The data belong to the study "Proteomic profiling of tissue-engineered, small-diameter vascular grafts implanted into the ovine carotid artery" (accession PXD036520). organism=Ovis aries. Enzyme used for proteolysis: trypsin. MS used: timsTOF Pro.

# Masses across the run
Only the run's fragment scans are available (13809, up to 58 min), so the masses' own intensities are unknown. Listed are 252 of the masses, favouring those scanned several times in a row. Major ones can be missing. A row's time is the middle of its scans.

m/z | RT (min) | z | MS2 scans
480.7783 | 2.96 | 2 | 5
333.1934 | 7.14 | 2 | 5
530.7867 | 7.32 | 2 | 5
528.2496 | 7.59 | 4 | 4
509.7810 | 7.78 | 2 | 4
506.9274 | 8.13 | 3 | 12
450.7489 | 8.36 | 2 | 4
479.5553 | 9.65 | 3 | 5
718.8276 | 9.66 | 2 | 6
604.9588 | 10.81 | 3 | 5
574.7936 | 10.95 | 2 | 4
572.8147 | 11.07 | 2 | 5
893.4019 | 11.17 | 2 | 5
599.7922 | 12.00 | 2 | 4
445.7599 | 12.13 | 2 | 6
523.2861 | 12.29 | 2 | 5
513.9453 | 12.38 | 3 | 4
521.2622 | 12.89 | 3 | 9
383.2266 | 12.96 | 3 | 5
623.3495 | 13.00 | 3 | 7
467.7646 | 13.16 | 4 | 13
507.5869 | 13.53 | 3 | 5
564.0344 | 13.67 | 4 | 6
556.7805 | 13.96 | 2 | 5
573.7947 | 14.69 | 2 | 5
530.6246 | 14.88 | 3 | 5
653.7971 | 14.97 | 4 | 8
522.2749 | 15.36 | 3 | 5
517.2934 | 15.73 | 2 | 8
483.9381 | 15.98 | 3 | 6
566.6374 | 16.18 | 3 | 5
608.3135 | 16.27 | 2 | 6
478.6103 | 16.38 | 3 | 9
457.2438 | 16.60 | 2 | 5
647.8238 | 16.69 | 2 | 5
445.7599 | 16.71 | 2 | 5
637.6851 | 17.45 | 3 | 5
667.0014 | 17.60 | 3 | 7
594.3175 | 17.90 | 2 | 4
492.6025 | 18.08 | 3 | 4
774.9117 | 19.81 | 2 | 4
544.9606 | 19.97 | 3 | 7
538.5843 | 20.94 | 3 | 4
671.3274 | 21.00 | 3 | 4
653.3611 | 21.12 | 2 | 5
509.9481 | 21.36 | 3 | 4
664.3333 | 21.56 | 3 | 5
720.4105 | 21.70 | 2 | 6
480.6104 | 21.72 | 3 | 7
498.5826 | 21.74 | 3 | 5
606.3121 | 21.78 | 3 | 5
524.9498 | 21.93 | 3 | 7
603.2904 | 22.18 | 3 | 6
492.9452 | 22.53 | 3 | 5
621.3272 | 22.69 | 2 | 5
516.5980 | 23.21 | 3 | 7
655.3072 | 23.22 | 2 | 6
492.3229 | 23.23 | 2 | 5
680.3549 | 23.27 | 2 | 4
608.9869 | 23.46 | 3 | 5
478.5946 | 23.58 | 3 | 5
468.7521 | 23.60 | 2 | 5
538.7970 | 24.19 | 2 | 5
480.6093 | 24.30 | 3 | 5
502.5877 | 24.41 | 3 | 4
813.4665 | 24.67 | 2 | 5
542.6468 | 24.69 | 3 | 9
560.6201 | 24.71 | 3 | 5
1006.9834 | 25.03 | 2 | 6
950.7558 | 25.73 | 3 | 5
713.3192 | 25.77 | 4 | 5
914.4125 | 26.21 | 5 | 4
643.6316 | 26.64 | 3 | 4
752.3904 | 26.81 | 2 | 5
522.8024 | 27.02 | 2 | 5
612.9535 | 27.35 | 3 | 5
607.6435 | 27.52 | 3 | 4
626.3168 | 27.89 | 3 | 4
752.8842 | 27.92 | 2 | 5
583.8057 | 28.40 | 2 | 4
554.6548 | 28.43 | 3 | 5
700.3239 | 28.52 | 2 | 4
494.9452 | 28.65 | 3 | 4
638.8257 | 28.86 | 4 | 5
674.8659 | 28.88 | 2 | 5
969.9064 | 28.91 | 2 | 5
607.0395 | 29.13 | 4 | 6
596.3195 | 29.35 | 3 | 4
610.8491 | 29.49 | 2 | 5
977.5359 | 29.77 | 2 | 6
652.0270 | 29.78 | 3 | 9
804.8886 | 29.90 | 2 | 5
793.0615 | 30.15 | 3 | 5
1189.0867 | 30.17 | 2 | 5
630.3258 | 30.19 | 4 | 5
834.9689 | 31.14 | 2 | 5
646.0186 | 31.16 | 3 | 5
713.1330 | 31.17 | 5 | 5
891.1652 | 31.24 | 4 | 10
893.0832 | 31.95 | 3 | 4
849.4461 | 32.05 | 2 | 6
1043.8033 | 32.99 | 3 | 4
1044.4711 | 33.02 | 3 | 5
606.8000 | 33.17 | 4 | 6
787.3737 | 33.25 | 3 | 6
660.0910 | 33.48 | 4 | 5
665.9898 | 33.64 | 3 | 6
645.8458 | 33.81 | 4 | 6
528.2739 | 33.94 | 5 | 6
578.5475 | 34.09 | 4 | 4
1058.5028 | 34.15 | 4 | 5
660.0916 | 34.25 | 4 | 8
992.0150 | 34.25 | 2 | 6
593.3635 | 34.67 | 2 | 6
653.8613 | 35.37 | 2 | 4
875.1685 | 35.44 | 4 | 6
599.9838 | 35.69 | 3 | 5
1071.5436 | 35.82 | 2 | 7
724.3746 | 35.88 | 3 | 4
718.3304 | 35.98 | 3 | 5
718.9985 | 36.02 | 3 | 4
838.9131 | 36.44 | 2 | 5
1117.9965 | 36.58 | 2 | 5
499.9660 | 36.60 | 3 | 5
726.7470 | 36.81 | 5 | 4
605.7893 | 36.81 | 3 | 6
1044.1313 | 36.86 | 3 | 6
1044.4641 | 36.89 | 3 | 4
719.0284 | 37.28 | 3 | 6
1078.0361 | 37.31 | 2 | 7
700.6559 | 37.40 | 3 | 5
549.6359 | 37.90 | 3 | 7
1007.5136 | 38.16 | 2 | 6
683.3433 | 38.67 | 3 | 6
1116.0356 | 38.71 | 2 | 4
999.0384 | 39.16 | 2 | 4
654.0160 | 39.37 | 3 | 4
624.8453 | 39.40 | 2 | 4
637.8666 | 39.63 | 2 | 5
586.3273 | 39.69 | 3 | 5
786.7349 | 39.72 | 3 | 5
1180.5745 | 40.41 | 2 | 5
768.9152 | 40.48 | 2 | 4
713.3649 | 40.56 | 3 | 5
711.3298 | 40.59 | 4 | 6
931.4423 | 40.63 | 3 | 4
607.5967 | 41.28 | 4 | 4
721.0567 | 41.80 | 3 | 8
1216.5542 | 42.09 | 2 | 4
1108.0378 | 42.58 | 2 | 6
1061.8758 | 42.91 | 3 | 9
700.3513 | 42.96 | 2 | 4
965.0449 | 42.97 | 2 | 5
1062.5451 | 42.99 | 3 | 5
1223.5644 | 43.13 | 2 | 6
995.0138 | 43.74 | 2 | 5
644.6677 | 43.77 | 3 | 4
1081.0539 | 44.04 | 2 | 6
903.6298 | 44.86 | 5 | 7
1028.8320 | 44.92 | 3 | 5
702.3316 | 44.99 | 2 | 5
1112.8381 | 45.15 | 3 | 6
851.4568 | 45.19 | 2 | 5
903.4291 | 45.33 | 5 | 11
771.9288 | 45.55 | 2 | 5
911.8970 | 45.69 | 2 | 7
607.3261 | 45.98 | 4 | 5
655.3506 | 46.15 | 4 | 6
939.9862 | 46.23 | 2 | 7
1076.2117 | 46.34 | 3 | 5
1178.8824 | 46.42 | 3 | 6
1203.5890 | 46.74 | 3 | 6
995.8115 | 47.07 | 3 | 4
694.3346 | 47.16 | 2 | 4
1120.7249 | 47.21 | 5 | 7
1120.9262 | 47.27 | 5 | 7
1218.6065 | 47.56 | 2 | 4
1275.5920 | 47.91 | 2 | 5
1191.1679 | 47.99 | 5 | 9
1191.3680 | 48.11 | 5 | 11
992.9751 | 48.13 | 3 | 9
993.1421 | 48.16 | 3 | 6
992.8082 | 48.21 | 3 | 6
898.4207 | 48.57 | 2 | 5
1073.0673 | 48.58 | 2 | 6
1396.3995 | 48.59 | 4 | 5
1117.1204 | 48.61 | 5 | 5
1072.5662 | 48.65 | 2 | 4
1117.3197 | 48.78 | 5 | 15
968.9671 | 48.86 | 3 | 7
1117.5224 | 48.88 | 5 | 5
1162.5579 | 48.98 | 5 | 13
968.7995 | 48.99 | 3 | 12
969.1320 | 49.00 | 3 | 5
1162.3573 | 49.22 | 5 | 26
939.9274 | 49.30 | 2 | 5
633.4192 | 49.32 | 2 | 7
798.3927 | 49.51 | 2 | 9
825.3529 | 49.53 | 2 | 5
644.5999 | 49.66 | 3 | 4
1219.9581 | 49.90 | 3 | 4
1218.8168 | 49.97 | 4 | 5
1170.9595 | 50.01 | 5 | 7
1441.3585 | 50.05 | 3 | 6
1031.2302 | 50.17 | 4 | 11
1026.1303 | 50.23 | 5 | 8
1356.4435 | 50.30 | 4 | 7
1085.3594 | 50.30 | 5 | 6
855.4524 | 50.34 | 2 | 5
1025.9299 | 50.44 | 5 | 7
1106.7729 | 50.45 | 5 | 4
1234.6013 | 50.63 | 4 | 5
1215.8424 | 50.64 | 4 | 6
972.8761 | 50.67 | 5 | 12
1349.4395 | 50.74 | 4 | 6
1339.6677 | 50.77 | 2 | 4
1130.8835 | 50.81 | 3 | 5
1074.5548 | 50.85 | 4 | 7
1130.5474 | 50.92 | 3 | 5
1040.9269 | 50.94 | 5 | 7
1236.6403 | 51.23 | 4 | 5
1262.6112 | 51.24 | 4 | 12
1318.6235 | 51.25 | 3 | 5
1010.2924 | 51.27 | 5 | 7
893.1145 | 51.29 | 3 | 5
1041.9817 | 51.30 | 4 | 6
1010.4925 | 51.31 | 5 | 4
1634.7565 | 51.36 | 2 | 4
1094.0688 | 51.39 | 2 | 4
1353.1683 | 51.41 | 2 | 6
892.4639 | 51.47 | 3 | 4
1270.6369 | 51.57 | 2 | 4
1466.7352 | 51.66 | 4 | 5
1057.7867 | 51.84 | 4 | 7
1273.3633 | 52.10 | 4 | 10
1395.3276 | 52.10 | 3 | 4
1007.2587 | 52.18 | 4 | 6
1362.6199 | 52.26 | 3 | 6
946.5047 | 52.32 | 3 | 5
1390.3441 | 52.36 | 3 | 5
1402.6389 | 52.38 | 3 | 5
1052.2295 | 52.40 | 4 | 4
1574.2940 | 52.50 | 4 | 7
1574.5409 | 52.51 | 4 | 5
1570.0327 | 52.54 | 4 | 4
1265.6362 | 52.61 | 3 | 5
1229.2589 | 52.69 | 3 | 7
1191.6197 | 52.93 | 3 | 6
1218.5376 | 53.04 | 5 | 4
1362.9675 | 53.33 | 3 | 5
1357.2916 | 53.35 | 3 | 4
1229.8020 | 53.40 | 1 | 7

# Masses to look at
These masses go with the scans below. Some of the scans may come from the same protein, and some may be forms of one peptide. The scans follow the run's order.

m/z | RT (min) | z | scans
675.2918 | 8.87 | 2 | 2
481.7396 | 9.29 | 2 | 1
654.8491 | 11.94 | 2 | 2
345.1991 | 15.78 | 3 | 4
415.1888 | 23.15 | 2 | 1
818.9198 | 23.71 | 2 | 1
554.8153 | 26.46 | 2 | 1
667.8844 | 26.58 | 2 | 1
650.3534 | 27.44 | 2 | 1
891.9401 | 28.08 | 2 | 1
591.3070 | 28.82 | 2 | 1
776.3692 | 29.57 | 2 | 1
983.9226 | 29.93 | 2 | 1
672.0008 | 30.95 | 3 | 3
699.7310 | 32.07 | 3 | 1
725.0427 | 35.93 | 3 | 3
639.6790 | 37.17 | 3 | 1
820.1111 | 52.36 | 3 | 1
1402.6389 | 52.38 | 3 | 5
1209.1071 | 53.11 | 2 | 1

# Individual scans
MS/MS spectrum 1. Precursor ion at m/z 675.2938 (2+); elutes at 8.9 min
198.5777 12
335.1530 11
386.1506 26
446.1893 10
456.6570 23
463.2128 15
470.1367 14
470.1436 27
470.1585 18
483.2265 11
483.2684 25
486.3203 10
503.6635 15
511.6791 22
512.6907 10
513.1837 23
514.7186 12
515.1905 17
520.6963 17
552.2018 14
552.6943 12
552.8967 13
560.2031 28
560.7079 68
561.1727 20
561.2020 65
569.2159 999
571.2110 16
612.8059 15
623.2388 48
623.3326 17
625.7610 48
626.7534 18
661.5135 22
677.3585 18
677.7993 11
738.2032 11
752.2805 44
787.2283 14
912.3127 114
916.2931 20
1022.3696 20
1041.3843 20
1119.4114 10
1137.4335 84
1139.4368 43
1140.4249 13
Annotation: 335.15: y2, 386.15: internal PQC(+57.02), 446.19: y3-NH3, 456.66: y6^2, 463.21: y3, 511.68: y7-H2O^2, 515.19: internal PQC(+57.02)E, 520.70: y7^2, 560.20: y8-H2O^2, 560.71: y8-NH3^2, 569.22: y8^2, 623.24: y4, 625.76: y9^2, 752.28: y5, 912.31: y6, 1022.37: y7-H2O, 1119.41: y8-H2O, 1137.43: y8
Leading candidate: VLPQC(+57.02)EC(+57.02)QC(+57.02)R
P(correct): 99%

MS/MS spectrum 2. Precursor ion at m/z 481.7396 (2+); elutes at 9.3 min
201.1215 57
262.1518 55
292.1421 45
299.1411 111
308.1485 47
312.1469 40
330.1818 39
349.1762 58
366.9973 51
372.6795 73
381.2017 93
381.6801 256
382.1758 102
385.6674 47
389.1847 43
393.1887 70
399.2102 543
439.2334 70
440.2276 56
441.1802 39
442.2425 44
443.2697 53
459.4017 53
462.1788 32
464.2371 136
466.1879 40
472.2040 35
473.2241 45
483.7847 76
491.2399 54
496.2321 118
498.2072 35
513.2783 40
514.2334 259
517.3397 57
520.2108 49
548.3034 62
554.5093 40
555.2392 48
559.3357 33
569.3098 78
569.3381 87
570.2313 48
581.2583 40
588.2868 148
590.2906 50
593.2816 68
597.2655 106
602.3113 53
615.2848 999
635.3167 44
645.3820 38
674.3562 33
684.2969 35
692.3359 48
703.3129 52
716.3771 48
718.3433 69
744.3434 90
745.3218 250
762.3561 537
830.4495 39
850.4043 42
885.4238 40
Annotation: 201.12: b2, 262.15: y2, 299.14: y5-H2O^2, 308.15: y5^2, 330.18: b3-H2O, 372.68: y6-H2O^2, 381.20: y3-H2O, 381.68: y6^2, 382.18: y3-NH3, 399.21: y3, 473.22: p-NH3^2, 496.23: y4-H2O, 514.23: y4, 597.27: y5-H2O, 615.28: y5, 744.34: y6-H2O, 745.32: y6-NH3, 762.36: y6
Leading candidate: SLFTDHSR
P(correct): 99%

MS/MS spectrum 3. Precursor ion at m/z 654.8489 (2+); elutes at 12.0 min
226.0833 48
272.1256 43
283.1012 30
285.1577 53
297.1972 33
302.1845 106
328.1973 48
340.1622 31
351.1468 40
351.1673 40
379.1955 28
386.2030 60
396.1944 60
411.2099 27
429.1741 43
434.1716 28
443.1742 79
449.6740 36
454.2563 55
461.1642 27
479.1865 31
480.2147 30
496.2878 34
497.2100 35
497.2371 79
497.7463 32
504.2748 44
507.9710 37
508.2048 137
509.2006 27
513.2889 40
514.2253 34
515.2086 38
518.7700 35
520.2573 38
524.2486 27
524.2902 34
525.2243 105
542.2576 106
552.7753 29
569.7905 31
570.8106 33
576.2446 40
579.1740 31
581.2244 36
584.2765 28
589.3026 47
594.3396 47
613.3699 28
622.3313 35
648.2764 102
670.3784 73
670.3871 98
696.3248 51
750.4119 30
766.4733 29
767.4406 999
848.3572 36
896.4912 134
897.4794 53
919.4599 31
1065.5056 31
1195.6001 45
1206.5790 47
Annotation: 285.16: b3, 340.16: internal PGGQ, 396.19: b4-NH3, 429.17: internal GNQE, 524.25: b5-H2O, 525.22: b5-NH3, 542.26: b5, 569.79: y11^2, 589.30: y12-H2O^2, 613.37: y6, 670.39: y7, 696.32: b7, 750.41: y8-NH3, 767.44: y8, 896.49: y9, 1195.60: y12
Leading candidate: LGNQEPGGQIAPK
P(correct): 99%

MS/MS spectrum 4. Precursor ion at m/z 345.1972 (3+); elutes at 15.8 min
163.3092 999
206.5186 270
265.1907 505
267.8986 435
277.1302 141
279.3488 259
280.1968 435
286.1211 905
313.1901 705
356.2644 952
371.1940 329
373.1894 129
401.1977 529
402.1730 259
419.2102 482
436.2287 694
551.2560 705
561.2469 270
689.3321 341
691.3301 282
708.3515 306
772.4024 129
Annotation: no ion series assigned
Leading candidate: unidentified

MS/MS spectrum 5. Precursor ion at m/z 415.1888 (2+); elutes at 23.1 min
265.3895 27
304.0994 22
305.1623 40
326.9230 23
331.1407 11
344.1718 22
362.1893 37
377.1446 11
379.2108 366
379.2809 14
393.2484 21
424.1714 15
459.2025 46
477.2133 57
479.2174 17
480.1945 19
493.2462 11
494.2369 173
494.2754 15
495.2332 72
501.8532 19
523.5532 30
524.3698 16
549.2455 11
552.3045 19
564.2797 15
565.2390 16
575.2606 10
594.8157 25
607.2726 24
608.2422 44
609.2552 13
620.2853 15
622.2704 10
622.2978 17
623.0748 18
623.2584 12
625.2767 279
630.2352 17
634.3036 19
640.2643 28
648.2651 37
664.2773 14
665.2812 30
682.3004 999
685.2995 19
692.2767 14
Annotation: 305.16: y2-NH3, 362.19: y3-NH3, 379.21: y3, 477.21: y4-NH3, 494.24: y4, 607.27: y5-H2O, 608.24: y5-NH3, 625.28: y5, 664.28: y6-H2O, 665.28: y6-NH3, 682.30: y6
Leading candidate: FGMDGFR
P(correct): 99%

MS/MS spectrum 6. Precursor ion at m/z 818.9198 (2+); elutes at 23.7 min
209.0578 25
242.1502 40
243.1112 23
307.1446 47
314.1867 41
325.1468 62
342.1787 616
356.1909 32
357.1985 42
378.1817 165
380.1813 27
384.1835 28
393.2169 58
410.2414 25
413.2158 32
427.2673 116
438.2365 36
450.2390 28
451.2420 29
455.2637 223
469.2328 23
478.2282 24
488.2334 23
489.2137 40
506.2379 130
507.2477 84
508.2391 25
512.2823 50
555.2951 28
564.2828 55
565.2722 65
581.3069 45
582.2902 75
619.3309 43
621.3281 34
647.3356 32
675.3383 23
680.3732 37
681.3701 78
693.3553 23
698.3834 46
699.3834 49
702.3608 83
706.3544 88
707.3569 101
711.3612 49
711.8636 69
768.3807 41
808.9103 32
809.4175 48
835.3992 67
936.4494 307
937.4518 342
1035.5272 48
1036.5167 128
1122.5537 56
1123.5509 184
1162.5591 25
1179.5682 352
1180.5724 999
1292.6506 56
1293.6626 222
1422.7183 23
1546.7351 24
Annotation: 450.24: b5-H2O, 507.25: b6-H2O, 564.28: b7-H2O, 582.29: b7, 706.35: b9-H2O, 1123.55: b12, 1162.56: b13-H2O, 1180.57: b13
Leading candidate: GPIAEGGAAGRWGPGQR
P(correct): 60%
Probably co-isolated: VNQIGSVTESLQAC(+57.02)K/2 at m/z 817.42, with 307.14: y2, 342.18: b3, 378.18: y3, 455.26: b4, 506.24: y4, 512.28: b5, 698.38: b7, 835.40: y7, 936.45: y8, 1179.57: y11, 1292.65: y12

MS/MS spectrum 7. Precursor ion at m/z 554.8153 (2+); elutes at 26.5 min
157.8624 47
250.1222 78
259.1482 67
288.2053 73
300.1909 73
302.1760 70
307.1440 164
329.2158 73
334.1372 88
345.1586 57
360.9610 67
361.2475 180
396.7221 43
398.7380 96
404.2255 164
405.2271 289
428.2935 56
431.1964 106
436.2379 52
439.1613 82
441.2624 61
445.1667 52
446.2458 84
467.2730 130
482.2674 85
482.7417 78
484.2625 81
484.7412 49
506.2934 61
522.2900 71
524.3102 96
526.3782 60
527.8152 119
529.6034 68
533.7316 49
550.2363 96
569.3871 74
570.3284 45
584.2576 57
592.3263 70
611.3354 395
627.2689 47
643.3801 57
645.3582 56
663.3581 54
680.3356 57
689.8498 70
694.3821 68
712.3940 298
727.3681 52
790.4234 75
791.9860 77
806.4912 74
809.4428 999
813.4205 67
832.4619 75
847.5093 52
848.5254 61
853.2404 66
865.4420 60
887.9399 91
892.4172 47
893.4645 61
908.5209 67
Annotation: 300.19: b3, 361.25: y3, 405.23: y7^2, 446.25: y8-NH3^2, 506.29: y4-H2O, 524.31: y4, 611.34: y5, 694.38: y6-H2O, 712.39: y6, 809.44: y7, 908.52: y8
Leading candidate: LSVPTSYTLK
P(correct): 99%

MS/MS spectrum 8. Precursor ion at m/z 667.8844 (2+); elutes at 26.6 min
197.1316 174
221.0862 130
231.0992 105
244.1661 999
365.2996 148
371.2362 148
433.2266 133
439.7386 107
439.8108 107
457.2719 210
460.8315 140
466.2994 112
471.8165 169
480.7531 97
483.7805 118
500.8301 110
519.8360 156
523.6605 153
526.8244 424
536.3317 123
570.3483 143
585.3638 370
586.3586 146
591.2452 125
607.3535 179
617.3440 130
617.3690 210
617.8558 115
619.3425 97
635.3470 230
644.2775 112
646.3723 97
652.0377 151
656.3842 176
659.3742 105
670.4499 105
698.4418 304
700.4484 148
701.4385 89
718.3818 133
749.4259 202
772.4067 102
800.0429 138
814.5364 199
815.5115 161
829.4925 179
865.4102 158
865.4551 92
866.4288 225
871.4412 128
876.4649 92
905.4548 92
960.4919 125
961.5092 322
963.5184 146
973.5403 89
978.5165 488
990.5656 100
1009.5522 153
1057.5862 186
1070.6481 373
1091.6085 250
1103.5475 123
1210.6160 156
Annotation: 244.17: y2, 433.23: b7^2, 457.27: internal LTEI, 480.75: b8-H2O^2, 526.82: y9-H2O^2, 607.35: a5, 617.34: b5-H2O, 617.37: y10^2, 635.35: b5, 659.37: p-NH3^2, 718.38: b6-H2O, 865.46: b7, 960.49: b8-H2O, 961.51: b8-NH3, 978.52: b8, 1070.65: y9, 1091.61: b9
Leading candidate: TYEKLTEIIPK
P(correct): 99%

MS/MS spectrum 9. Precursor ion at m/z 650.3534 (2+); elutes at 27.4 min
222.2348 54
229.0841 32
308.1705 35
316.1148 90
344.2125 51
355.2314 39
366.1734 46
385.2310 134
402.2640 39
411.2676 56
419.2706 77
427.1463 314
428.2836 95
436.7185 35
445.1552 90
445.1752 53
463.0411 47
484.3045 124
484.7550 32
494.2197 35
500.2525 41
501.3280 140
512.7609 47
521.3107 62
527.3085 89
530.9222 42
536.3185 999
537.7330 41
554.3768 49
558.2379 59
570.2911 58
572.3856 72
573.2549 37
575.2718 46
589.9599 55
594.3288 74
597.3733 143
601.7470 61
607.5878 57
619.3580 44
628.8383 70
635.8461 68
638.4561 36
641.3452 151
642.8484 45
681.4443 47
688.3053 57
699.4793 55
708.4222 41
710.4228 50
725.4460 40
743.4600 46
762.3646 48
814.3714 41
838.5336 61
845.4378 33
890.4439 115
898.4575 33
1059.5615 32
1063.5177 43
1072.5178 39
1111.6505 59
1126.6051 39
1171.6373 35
Annotation: 229.08: b2, 316.11: b3, 385.23: y3-NH3, 402.26: y3, 427.15: b4-H2O, 428.28: y7^2, 445.16: b4, 484.30: y4-NH3, 501.33: y4, 527.31: y9-H2O^2, 536.32: y9^2, 558.24: b5, 597.37: y5-NH3, 641.35: p-H2O^2, 725.45: y6-NH3, 838.53: y7-NH3, 898.46: b8
Leading candidate: (+42.01)-ADSELQLVARR
P(correct): 99%

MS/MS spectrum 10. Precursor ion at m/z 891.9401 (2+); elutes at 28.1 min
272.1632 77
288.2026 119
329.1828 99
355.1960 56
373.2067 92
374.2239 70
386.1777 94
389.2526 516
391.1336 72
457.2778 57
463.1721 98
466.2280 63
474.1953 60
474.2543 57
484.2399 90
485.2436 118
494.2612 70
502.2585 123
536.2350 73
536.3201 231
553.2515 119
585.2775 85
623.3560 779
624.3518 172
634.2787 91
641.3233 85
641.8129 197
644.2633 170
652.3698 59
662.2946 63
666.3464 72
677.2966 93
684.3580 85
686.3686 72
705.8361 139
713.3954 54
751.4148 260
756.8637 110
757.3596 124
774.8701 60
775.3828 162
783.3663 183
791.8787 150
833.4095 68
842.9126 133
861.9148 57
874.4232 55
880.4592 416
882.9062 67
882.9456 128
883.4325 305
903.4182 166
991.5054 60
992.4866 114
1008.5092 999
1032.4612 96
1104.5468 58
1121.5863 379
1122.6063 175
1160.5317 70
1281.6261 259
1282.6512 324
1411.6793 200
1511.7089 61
Annotation: 272.16: b3, 288.20: y2, 355.20: b4-H2O, 373.21: b4, 389.25: y3, 474.25: a5, 484.24: b5-H2O, 502.26: b5, 536.32: y4, 623.36: y5, 641.32: y10^2, 644.26: b6-H2O, 662.29: b6, 705.84: y11^2, 751.41: y6, 757.36: b7-H2O, 783.37: y13-NH3^2, 791.88: y13^2, 833.41: y14-H2O^2, 880.46: y7, 882.95: p-H2O^2, 883.43: p-NH3^2, 903.42: b8, 1008.51: y8, 1032.46: b9, 1104.55: y9-NH3, 1121.59: y9, 1160.53: b10, 1281.63: y10, 1511.71: y12
Leading candidate: VTATEC(+57.02)IQEQSFTIR
P(correct): 99%

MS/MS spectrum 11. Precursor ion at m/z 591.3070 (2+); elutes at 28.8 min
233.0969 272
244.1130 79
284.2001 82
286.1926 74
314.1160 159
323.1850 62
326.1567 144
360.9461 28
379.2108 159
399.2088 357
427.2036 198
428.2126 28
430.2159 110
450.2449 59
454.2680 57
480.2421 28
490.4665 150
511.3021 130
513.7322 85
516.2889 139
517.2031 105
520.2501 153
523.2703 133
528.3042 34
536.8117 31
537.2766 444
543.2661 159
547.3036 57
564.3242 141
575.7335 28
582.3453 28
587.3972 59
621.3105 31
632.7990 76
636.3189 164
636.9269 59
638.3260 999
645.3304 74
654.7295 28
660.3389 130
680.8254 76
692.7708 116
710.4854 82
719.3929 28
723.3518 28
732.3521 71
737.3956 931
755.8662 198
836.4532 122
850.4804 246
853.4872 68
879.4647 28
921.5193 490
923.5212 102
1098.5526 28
Annotation: 233.10: a2, 284.20: internal ALV, 314.12: b3-H2O, 379.21: y3, 427.20: b4-H2O, 450.24: y4, 520.25: y5-NH3, 537.28: y5, 621.31: y6-NH3, 638.33: y6, 645.33: b6, 719.39: y7-H2O, 732.35: b7, 737.40: y7, 850.48: y8, 921.52: y9
Leading candidate: EMALVTSAGFR
P(correct): 99%

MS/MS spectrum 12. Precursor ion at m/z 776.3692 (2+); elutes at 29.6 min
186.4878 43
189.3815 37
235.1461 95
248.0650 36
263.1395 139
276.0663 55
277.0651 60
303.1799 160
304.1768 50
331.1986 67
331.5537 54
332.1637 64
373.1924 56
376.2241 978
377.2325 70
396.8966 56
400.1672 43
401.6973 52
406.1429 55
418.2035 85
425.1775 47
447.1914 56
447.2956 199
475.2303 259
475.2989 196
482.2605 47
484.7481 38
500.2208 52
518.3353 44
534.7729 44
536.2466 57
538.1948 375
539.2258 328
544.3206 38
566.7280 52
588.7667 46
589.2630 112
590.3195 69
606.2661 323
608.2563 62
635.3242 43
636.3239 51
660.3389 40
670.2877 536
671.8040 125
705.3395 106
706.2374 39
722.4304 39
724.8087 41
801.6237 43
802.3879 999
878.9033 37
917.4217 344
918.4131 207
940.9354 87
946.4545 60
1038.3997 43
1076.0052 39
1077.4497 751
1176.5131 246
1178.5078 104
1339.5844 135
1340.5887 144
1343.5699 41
Annotation: 235.15: internal VY-CO, 263.14: internal VY, 276.07: internal C(+57.02)D, 303.18: y2, 376.22: b3, 401.70: y7^2, 418.20: y3, 447.30: a4, 475.23: y4, 475.30: b4, 500.22: internal PVMGD, 538.19: internal YVC(+57.02)D, 539.23: y9^2, 588.77: y10^2, 606.27: y5, 635.32: b5, 670.29: y11^2, 705.34: y6, 802.39: y7, 917.42: y8, 946.45: b8, 1077.45: y9, 1176.51: y10, 1339.58: y11, 1340.59: y11 13C
Leading candidate: LVYVC(+57.02)DPVMGDQR
P(correct): 99%

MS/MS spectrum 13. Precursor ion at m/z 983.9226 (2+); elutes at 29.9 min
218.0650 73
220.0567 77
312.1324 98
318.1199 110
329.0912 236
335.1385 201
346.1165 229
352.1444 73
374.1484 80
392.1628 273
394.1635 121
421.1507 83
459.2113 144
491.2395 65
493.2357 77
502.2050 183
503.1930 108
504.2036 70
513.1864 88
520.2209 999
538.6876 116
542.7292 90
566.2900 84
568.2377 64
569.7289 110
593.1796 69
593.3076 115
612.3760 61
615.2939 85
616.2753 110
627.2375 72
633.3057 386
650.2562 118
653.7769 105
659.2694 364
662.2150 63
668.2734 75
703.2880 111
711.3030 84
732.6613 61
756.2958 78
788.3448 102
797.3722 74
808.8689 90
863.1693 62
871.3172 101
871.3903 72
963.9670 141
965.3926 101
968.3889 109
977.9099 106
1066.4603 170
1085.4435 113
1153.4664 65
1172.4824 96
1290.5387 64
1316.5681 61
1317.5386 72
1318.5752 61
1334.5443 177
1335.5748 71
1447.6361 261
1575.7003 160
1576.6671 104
Annotation: 335.14: y3, 374.15: y4-H2O, 392.16: y4, 503.19: y5-NH3, 513.19: b4, 520.22: y5, 542.73: b9^2, 616.28: y6-NH3, 627.24: b5, 633.31: y6, 659.27: b11-NH3^2, 788.34: b13^2, 965.39: b8-H2O, 1153.47: b10-H2O, 1317.54: b11-NH3, 1334.54: b11, 1447.64: b12, 1575.70: b13
Leading candidate: SHC(+57.02)QNQDLTSYIQGC(+57.02)GV
P(correct): 90%

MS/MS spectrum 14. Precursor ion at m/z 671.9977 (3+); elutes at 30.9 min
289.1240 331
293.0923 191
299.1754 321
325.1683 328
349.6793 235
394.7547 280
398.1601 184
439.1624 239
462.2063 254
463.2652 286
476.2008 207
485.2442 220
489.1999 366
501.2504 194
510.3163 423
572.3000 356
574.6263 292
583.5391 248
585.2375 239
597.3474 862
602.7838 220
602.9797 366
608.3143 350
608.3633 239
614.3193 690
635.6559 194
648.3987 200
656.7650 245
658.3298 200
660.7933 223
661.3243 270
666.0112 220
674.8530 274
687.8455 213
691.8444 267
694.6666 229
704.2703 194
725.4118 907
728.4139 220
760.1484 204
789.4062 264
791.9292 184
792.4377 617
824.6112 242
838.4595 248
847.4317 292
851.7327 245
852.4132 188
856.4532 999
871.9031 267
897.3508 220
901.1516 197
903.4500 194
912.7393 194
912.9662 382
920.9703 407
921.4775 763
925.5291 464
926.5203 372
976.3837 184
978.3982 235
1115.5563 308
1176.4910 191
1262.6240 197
Annotation: 299.18: y5^2, 439.16: b6^2, 463.27: y8^2, 510.32: y4, 597.35: y5, 614.32: y15^3, 725.41: y6, 791.93: y13^2, 847.43: y14-H2O^2, 856.45: y14^2, 920.97: y15^2, 921.48: y15^2 13C, 925.53: y8, 976.38: b7, 1176.49: b9
Leading candidate: (+42.01)-MEEEC(+57.02)RVLSIQSHVVR
P(correct): 99%

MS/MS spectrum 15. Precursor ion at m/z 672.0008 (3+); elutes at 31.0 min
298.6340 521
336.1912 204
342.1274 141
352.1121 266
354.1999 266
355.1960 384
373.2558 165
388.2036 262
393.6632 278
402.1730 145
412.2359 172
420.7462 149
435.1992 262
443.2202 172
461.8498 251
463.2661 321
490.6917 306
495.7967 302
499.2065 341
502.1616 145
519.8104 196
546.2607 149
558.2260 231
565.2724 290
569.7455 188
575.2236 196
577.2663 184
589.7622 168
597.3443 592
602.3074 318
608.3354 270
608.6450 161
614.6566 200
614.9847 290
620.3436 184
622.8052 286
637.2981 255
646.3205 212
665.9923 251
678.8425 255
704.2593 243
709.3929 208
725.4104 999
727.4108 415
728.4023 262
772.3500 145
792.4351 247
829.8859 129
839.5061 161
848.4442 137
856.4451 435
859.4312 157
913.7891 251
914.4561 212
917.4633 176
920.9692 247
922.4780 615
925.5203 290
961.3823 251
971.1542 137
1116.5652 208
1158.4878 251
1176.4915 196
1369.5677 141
Same precursor as scan 14 and at about the same time. Shared peaks include that scan's b9, y5, y6, y8, y8^2, y14^2 and y15^2.
Annotation: 354.20: y6-H2O^2, 373.26: y3, 463.27: y8^2, 519.81: y9^2, 575.22: internal EEC(+57.02)R, 597.34: y5, 665.99: p-H2O^3, 725.41: y6, 727.41: y12^2, 856.45: y14^2, 920.97: y15^2, 925.52: y8, 1158.49: b9-H2O, 1176.49: b9
Leading candidate: (+42.01)-MEEEC(+57.02)RVLSIQSHVVR
P(correct): 99%

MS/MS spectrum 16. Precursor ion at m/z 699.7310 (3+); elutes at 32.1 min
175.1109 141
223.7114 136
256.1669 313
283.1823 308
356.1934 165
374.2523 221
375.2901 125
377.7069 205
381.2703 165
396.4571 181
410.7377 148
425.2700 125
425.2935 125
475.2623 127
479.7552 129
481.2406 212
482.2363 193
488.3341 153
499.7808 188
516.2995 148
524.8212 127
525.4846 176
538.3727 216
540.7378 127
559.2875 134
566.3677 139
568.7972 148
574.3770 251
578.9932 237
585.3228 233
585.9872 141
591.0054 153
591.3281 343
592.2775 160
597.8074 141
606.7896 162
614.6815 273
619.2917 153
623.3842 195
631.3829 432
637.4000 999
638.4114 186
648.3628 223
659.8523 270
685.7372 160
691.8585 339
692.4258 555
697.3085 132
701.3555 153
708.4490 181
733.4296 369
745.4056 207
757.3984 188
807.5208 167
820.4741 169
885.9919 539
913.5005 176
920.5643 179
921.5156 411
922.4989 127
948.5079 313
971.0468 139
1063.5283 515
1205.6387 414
Annotation: 256.17: b2, 374.25: y3, 559.29: y11-NH3^2, 566.37: internal PGKGIL, 574.38: y5, 631.38: y6, 659.85: y13^2, 885.99: y18^2, 921.52: y19^2, 948.51: y9, 971.05: y20^2, 1063.53: y10
Leading candidate: (+43.01)-IVAPGKGILAADESTGSIAKR
P(correct): 35%

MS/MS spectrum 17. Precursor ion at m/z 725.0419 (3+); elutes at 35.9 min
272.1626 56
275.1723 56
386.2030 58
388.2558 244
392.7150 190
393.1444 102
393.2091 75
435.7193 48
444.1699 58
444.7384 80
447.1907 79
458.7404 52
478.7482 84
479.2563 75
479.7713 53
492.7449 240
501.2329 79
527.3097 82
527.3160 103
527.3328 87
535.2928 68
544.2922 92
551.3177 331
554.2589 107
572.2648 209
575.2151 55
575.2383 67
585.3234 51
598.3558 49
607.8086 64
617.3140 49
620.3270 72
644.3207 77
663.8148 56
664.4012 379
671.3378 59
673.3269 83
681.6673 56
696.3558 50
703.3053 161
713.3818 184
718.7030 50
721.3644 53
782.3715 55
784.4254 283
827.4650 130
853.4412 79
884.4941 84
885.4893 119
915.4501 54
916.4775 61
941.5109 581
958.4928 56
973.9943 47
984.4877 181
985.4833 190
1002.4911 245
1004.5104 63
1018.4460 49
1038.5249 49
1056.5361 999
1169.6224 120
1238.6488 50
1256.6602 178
Annotation: no ion series assigned
Leading candidate: no reliable match
Some peaks fit a peptide that may have been co-isolated: IVKGEADAMSLDGGYLYIAGK/3 at m/z 724.37, with 275.17: y3, 388.26: y4, 527.32: b5, 551.32: y5, 598.36: b6, 664.40: y6, 713.38: b7, 784.43: b8, 827.47: y7, 941.51: y9, 1002.49: b10, 1056.54: y10, 1169.62: y11, 1256.66: y12

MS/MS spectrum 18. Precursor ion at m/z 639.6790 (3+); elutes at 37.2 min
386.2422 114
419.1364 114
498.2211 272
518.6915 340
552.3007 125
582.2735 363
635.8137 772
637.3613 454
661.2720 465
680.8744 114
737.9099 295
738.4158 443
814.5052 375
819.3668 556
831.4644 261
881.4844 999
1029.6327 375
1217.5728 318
Annotation: 637.36: y11^2, 680.87: y12^2, 814.51: y7, 1029.63: y9, 1217.57: b12
Leading candidate: SAVGELSEDSKNVVELIK
P(correct): 90%

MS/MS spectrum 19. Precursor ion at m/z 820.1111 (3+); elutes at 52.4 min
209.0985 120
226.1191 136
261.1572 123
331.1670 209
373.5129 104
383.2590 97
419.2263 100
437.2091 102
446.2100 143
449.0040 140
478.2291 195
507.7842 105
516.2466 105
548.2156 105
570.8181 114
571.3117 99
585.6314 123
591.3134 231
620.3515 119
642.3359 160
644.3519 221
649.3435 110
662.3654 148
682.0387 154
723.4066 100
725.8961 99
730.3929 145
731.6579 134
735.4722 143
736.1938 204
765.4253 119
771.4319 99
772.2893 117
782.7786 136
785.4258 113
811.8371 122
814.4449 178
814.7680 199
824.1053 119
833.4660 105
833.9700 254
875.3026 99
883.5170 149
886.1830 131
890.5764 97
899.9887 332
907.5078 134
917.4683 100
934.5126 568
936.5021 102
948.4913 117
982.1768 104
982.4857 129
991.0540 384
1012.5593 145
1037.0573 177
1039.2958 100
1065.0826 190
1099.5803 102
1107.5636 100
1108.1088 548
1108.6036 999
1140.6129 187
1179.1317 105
Annotation: 226.12: b2-H2O, 331.17: b3, 478.23: b4, 570.82: y9^2, 591.31: b5, 620.35: y10^2, 642.34: y5, 644.35: b6-H2O, 662.37: b6, 725.90: y12-NH3^2, 814.44: p-NH3^3, 833.47: y14^2, 883.52: y7, 899.99: b16-H2O^2, 934.51: y16^2, 991.05: y17^2, 1012.56: y8, 1037.06: b18^2, 1099.58: y19-NH3^2, 1108.11: y19^2, 1108.60: y19^2 13C, 1140.61: y9
Leading candidate: DKSFLAMVVDIVQELKQQNPR
P(correct): 99%

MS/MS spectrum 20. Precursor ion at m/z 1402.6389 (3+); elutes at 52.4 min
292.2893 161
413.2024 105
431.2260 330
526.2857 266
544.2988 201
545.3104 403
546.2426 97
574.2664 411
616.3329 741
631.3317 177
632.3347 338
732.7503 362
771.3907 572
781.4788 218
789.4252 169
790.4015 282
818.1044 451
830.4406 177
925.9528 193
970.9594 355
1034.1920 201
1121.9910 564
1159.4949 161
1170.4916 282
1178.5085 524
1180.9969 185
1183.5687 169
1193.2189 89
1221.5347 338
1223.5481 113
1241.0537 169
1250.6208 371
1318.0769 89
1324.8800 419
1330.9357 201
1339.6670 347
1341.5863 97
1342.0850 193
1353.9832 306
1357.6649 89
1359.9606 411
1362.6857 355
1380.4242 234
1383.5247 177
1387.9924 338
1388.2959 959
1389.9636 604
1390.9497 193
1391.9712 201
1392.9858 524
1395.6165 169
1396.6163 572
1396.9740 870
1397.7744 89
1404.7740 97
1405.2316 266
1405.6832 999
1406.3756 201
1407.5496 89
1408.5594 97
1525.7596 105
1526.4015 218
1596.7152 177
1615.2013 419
Annotation: no ion series assigned
Leading candidate: no confident match

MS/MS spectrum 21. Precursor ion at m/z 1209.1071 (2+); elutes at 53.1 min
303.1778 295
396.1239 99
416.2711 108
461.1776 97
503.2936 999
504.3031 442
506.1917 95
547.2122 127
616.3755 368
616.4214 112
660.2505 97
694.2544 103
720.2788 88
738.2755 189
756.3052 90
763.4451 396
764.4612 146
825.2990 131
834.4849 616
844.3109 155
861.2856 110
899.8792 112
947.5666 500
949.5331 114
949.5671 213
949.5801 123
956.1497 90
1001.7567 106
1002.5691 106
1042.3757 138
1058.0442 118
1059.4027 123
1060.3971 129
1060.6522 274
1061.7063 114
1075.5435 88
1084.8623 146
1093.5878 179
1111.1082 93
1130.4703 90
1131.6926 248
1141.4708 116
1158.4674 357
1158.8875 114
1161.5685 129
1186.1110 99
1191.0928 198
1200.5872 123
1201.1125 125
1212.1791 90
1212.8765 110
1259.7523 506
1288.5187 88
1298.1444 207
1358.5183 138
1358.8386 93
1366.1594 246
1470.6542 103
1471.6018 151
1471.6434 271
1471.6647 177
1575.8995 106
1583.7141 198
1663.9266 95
Annotation: 303.18: y2, 503.29: y4, 506.19: b5, 616.38: y5, 738.28: b7-H2O, 763.45: y6, 825.30: b8-H2O, 834.48: y7, 947.57: y8, 1059.40: b10, 1060.40: b10 13C, 1060.65: y9, 1130.47: a11, 1131.69: y10, 1158.47: b11, 1200.59: p-NH3^2, 1259.75: y11, 1358.84: y12, 1470.65: b14, 1471.66: b14 13C, 1583.71: b15
Leading candidate: TMADSSYSSEVQAILAFLSLQR
P(correct): 99%

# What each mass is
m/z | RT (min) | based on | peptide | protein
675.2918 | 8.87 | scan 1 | VLPQC(+57.02)EC(+57.02)QC(+57.02)R | ITGB2
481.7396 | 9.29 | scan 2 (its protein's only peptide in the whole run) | SLFTDHSR | HNMT (rests on one peptide)
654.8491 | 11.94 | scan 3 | LGNQEPGGQIAPK | SERPINF2
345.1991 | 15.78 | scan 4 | not assigned | -
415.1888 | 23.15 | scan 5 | FGMDGFR | Lysozyme C, kidney isozyme (P80190)
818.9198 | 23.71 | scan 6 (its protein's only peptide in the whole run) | GPIAEGGAAGRWGPGQR (uncertain) | ETS domain-containing protein (A0A836AQ81), if the peptide is right (rests on one peptide)
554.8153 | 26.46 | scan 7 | LSVPTSYTLK | Neutrophil cytosol factor 2 (A0A836A5M3)
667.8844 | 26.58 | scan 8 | TYEKLTEIIPK | ITGB2
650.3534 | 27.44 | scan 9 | (+42.01)-ADSELQLVARR | APRT
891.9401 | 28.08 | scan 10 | VTATEC(+57.02)IQEQSFTIR | ITGB2
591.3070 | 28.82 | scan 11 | EMALVTSAGFR | Beta-hexosaminidase (B2LSM6)
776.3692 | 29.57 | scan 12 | LVYVC(+57.02)DPVMGDQR | PDXK
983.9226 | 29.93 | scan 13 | SHC(+57.02)QNQDLTSYIQGC(+57.02)GV | Lysozyme C, kidney isozyme (P80190)
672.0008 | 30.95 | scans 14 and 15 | (+42.01)-MEEEC(+57.02)RVLSIQSHVVR | PDXK
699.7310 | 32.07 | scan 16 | (+43.01)-IVAPGKGILAADESTGSIAKR (only a guess) | Fructose-bisphosphate aldolase (A0A835ZJZ2), if the peptide is right
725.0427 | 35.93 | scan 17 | not assigned | -
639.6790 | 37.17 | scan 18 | SAVGELSEDSKNVVELIK | ITGB2
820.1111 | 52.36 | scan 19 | DKSFLAMVVDIVQELKQQNPR | PDXK
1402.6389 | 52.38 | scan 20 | not assigned | -
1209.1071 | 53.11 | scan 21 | TMADSSYSSEVQAILAFLSLQR | PH domain-containing protein (A0A6P7D8V5)

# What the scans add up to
- Scans 1, 8, 10 and 18: 4 peptides of Integrin beta-2 (ITGB2, Q6ECI6). These scans cover residues 329-357, 415-429 and 441-450 of its 770 residues.
- Scans 5 and 13: 2 peptides of Lysozyme C, kidney isozyme (P80190). These scans cover residues 15-21 and 114-130 of its 130 residues.
- Scans 12, 14, 15 and 19: 3 peptides of Pyridoxal kinase (PDXK, P82197). These scans cover residues 1-16 and 87-120 of its 312 residues.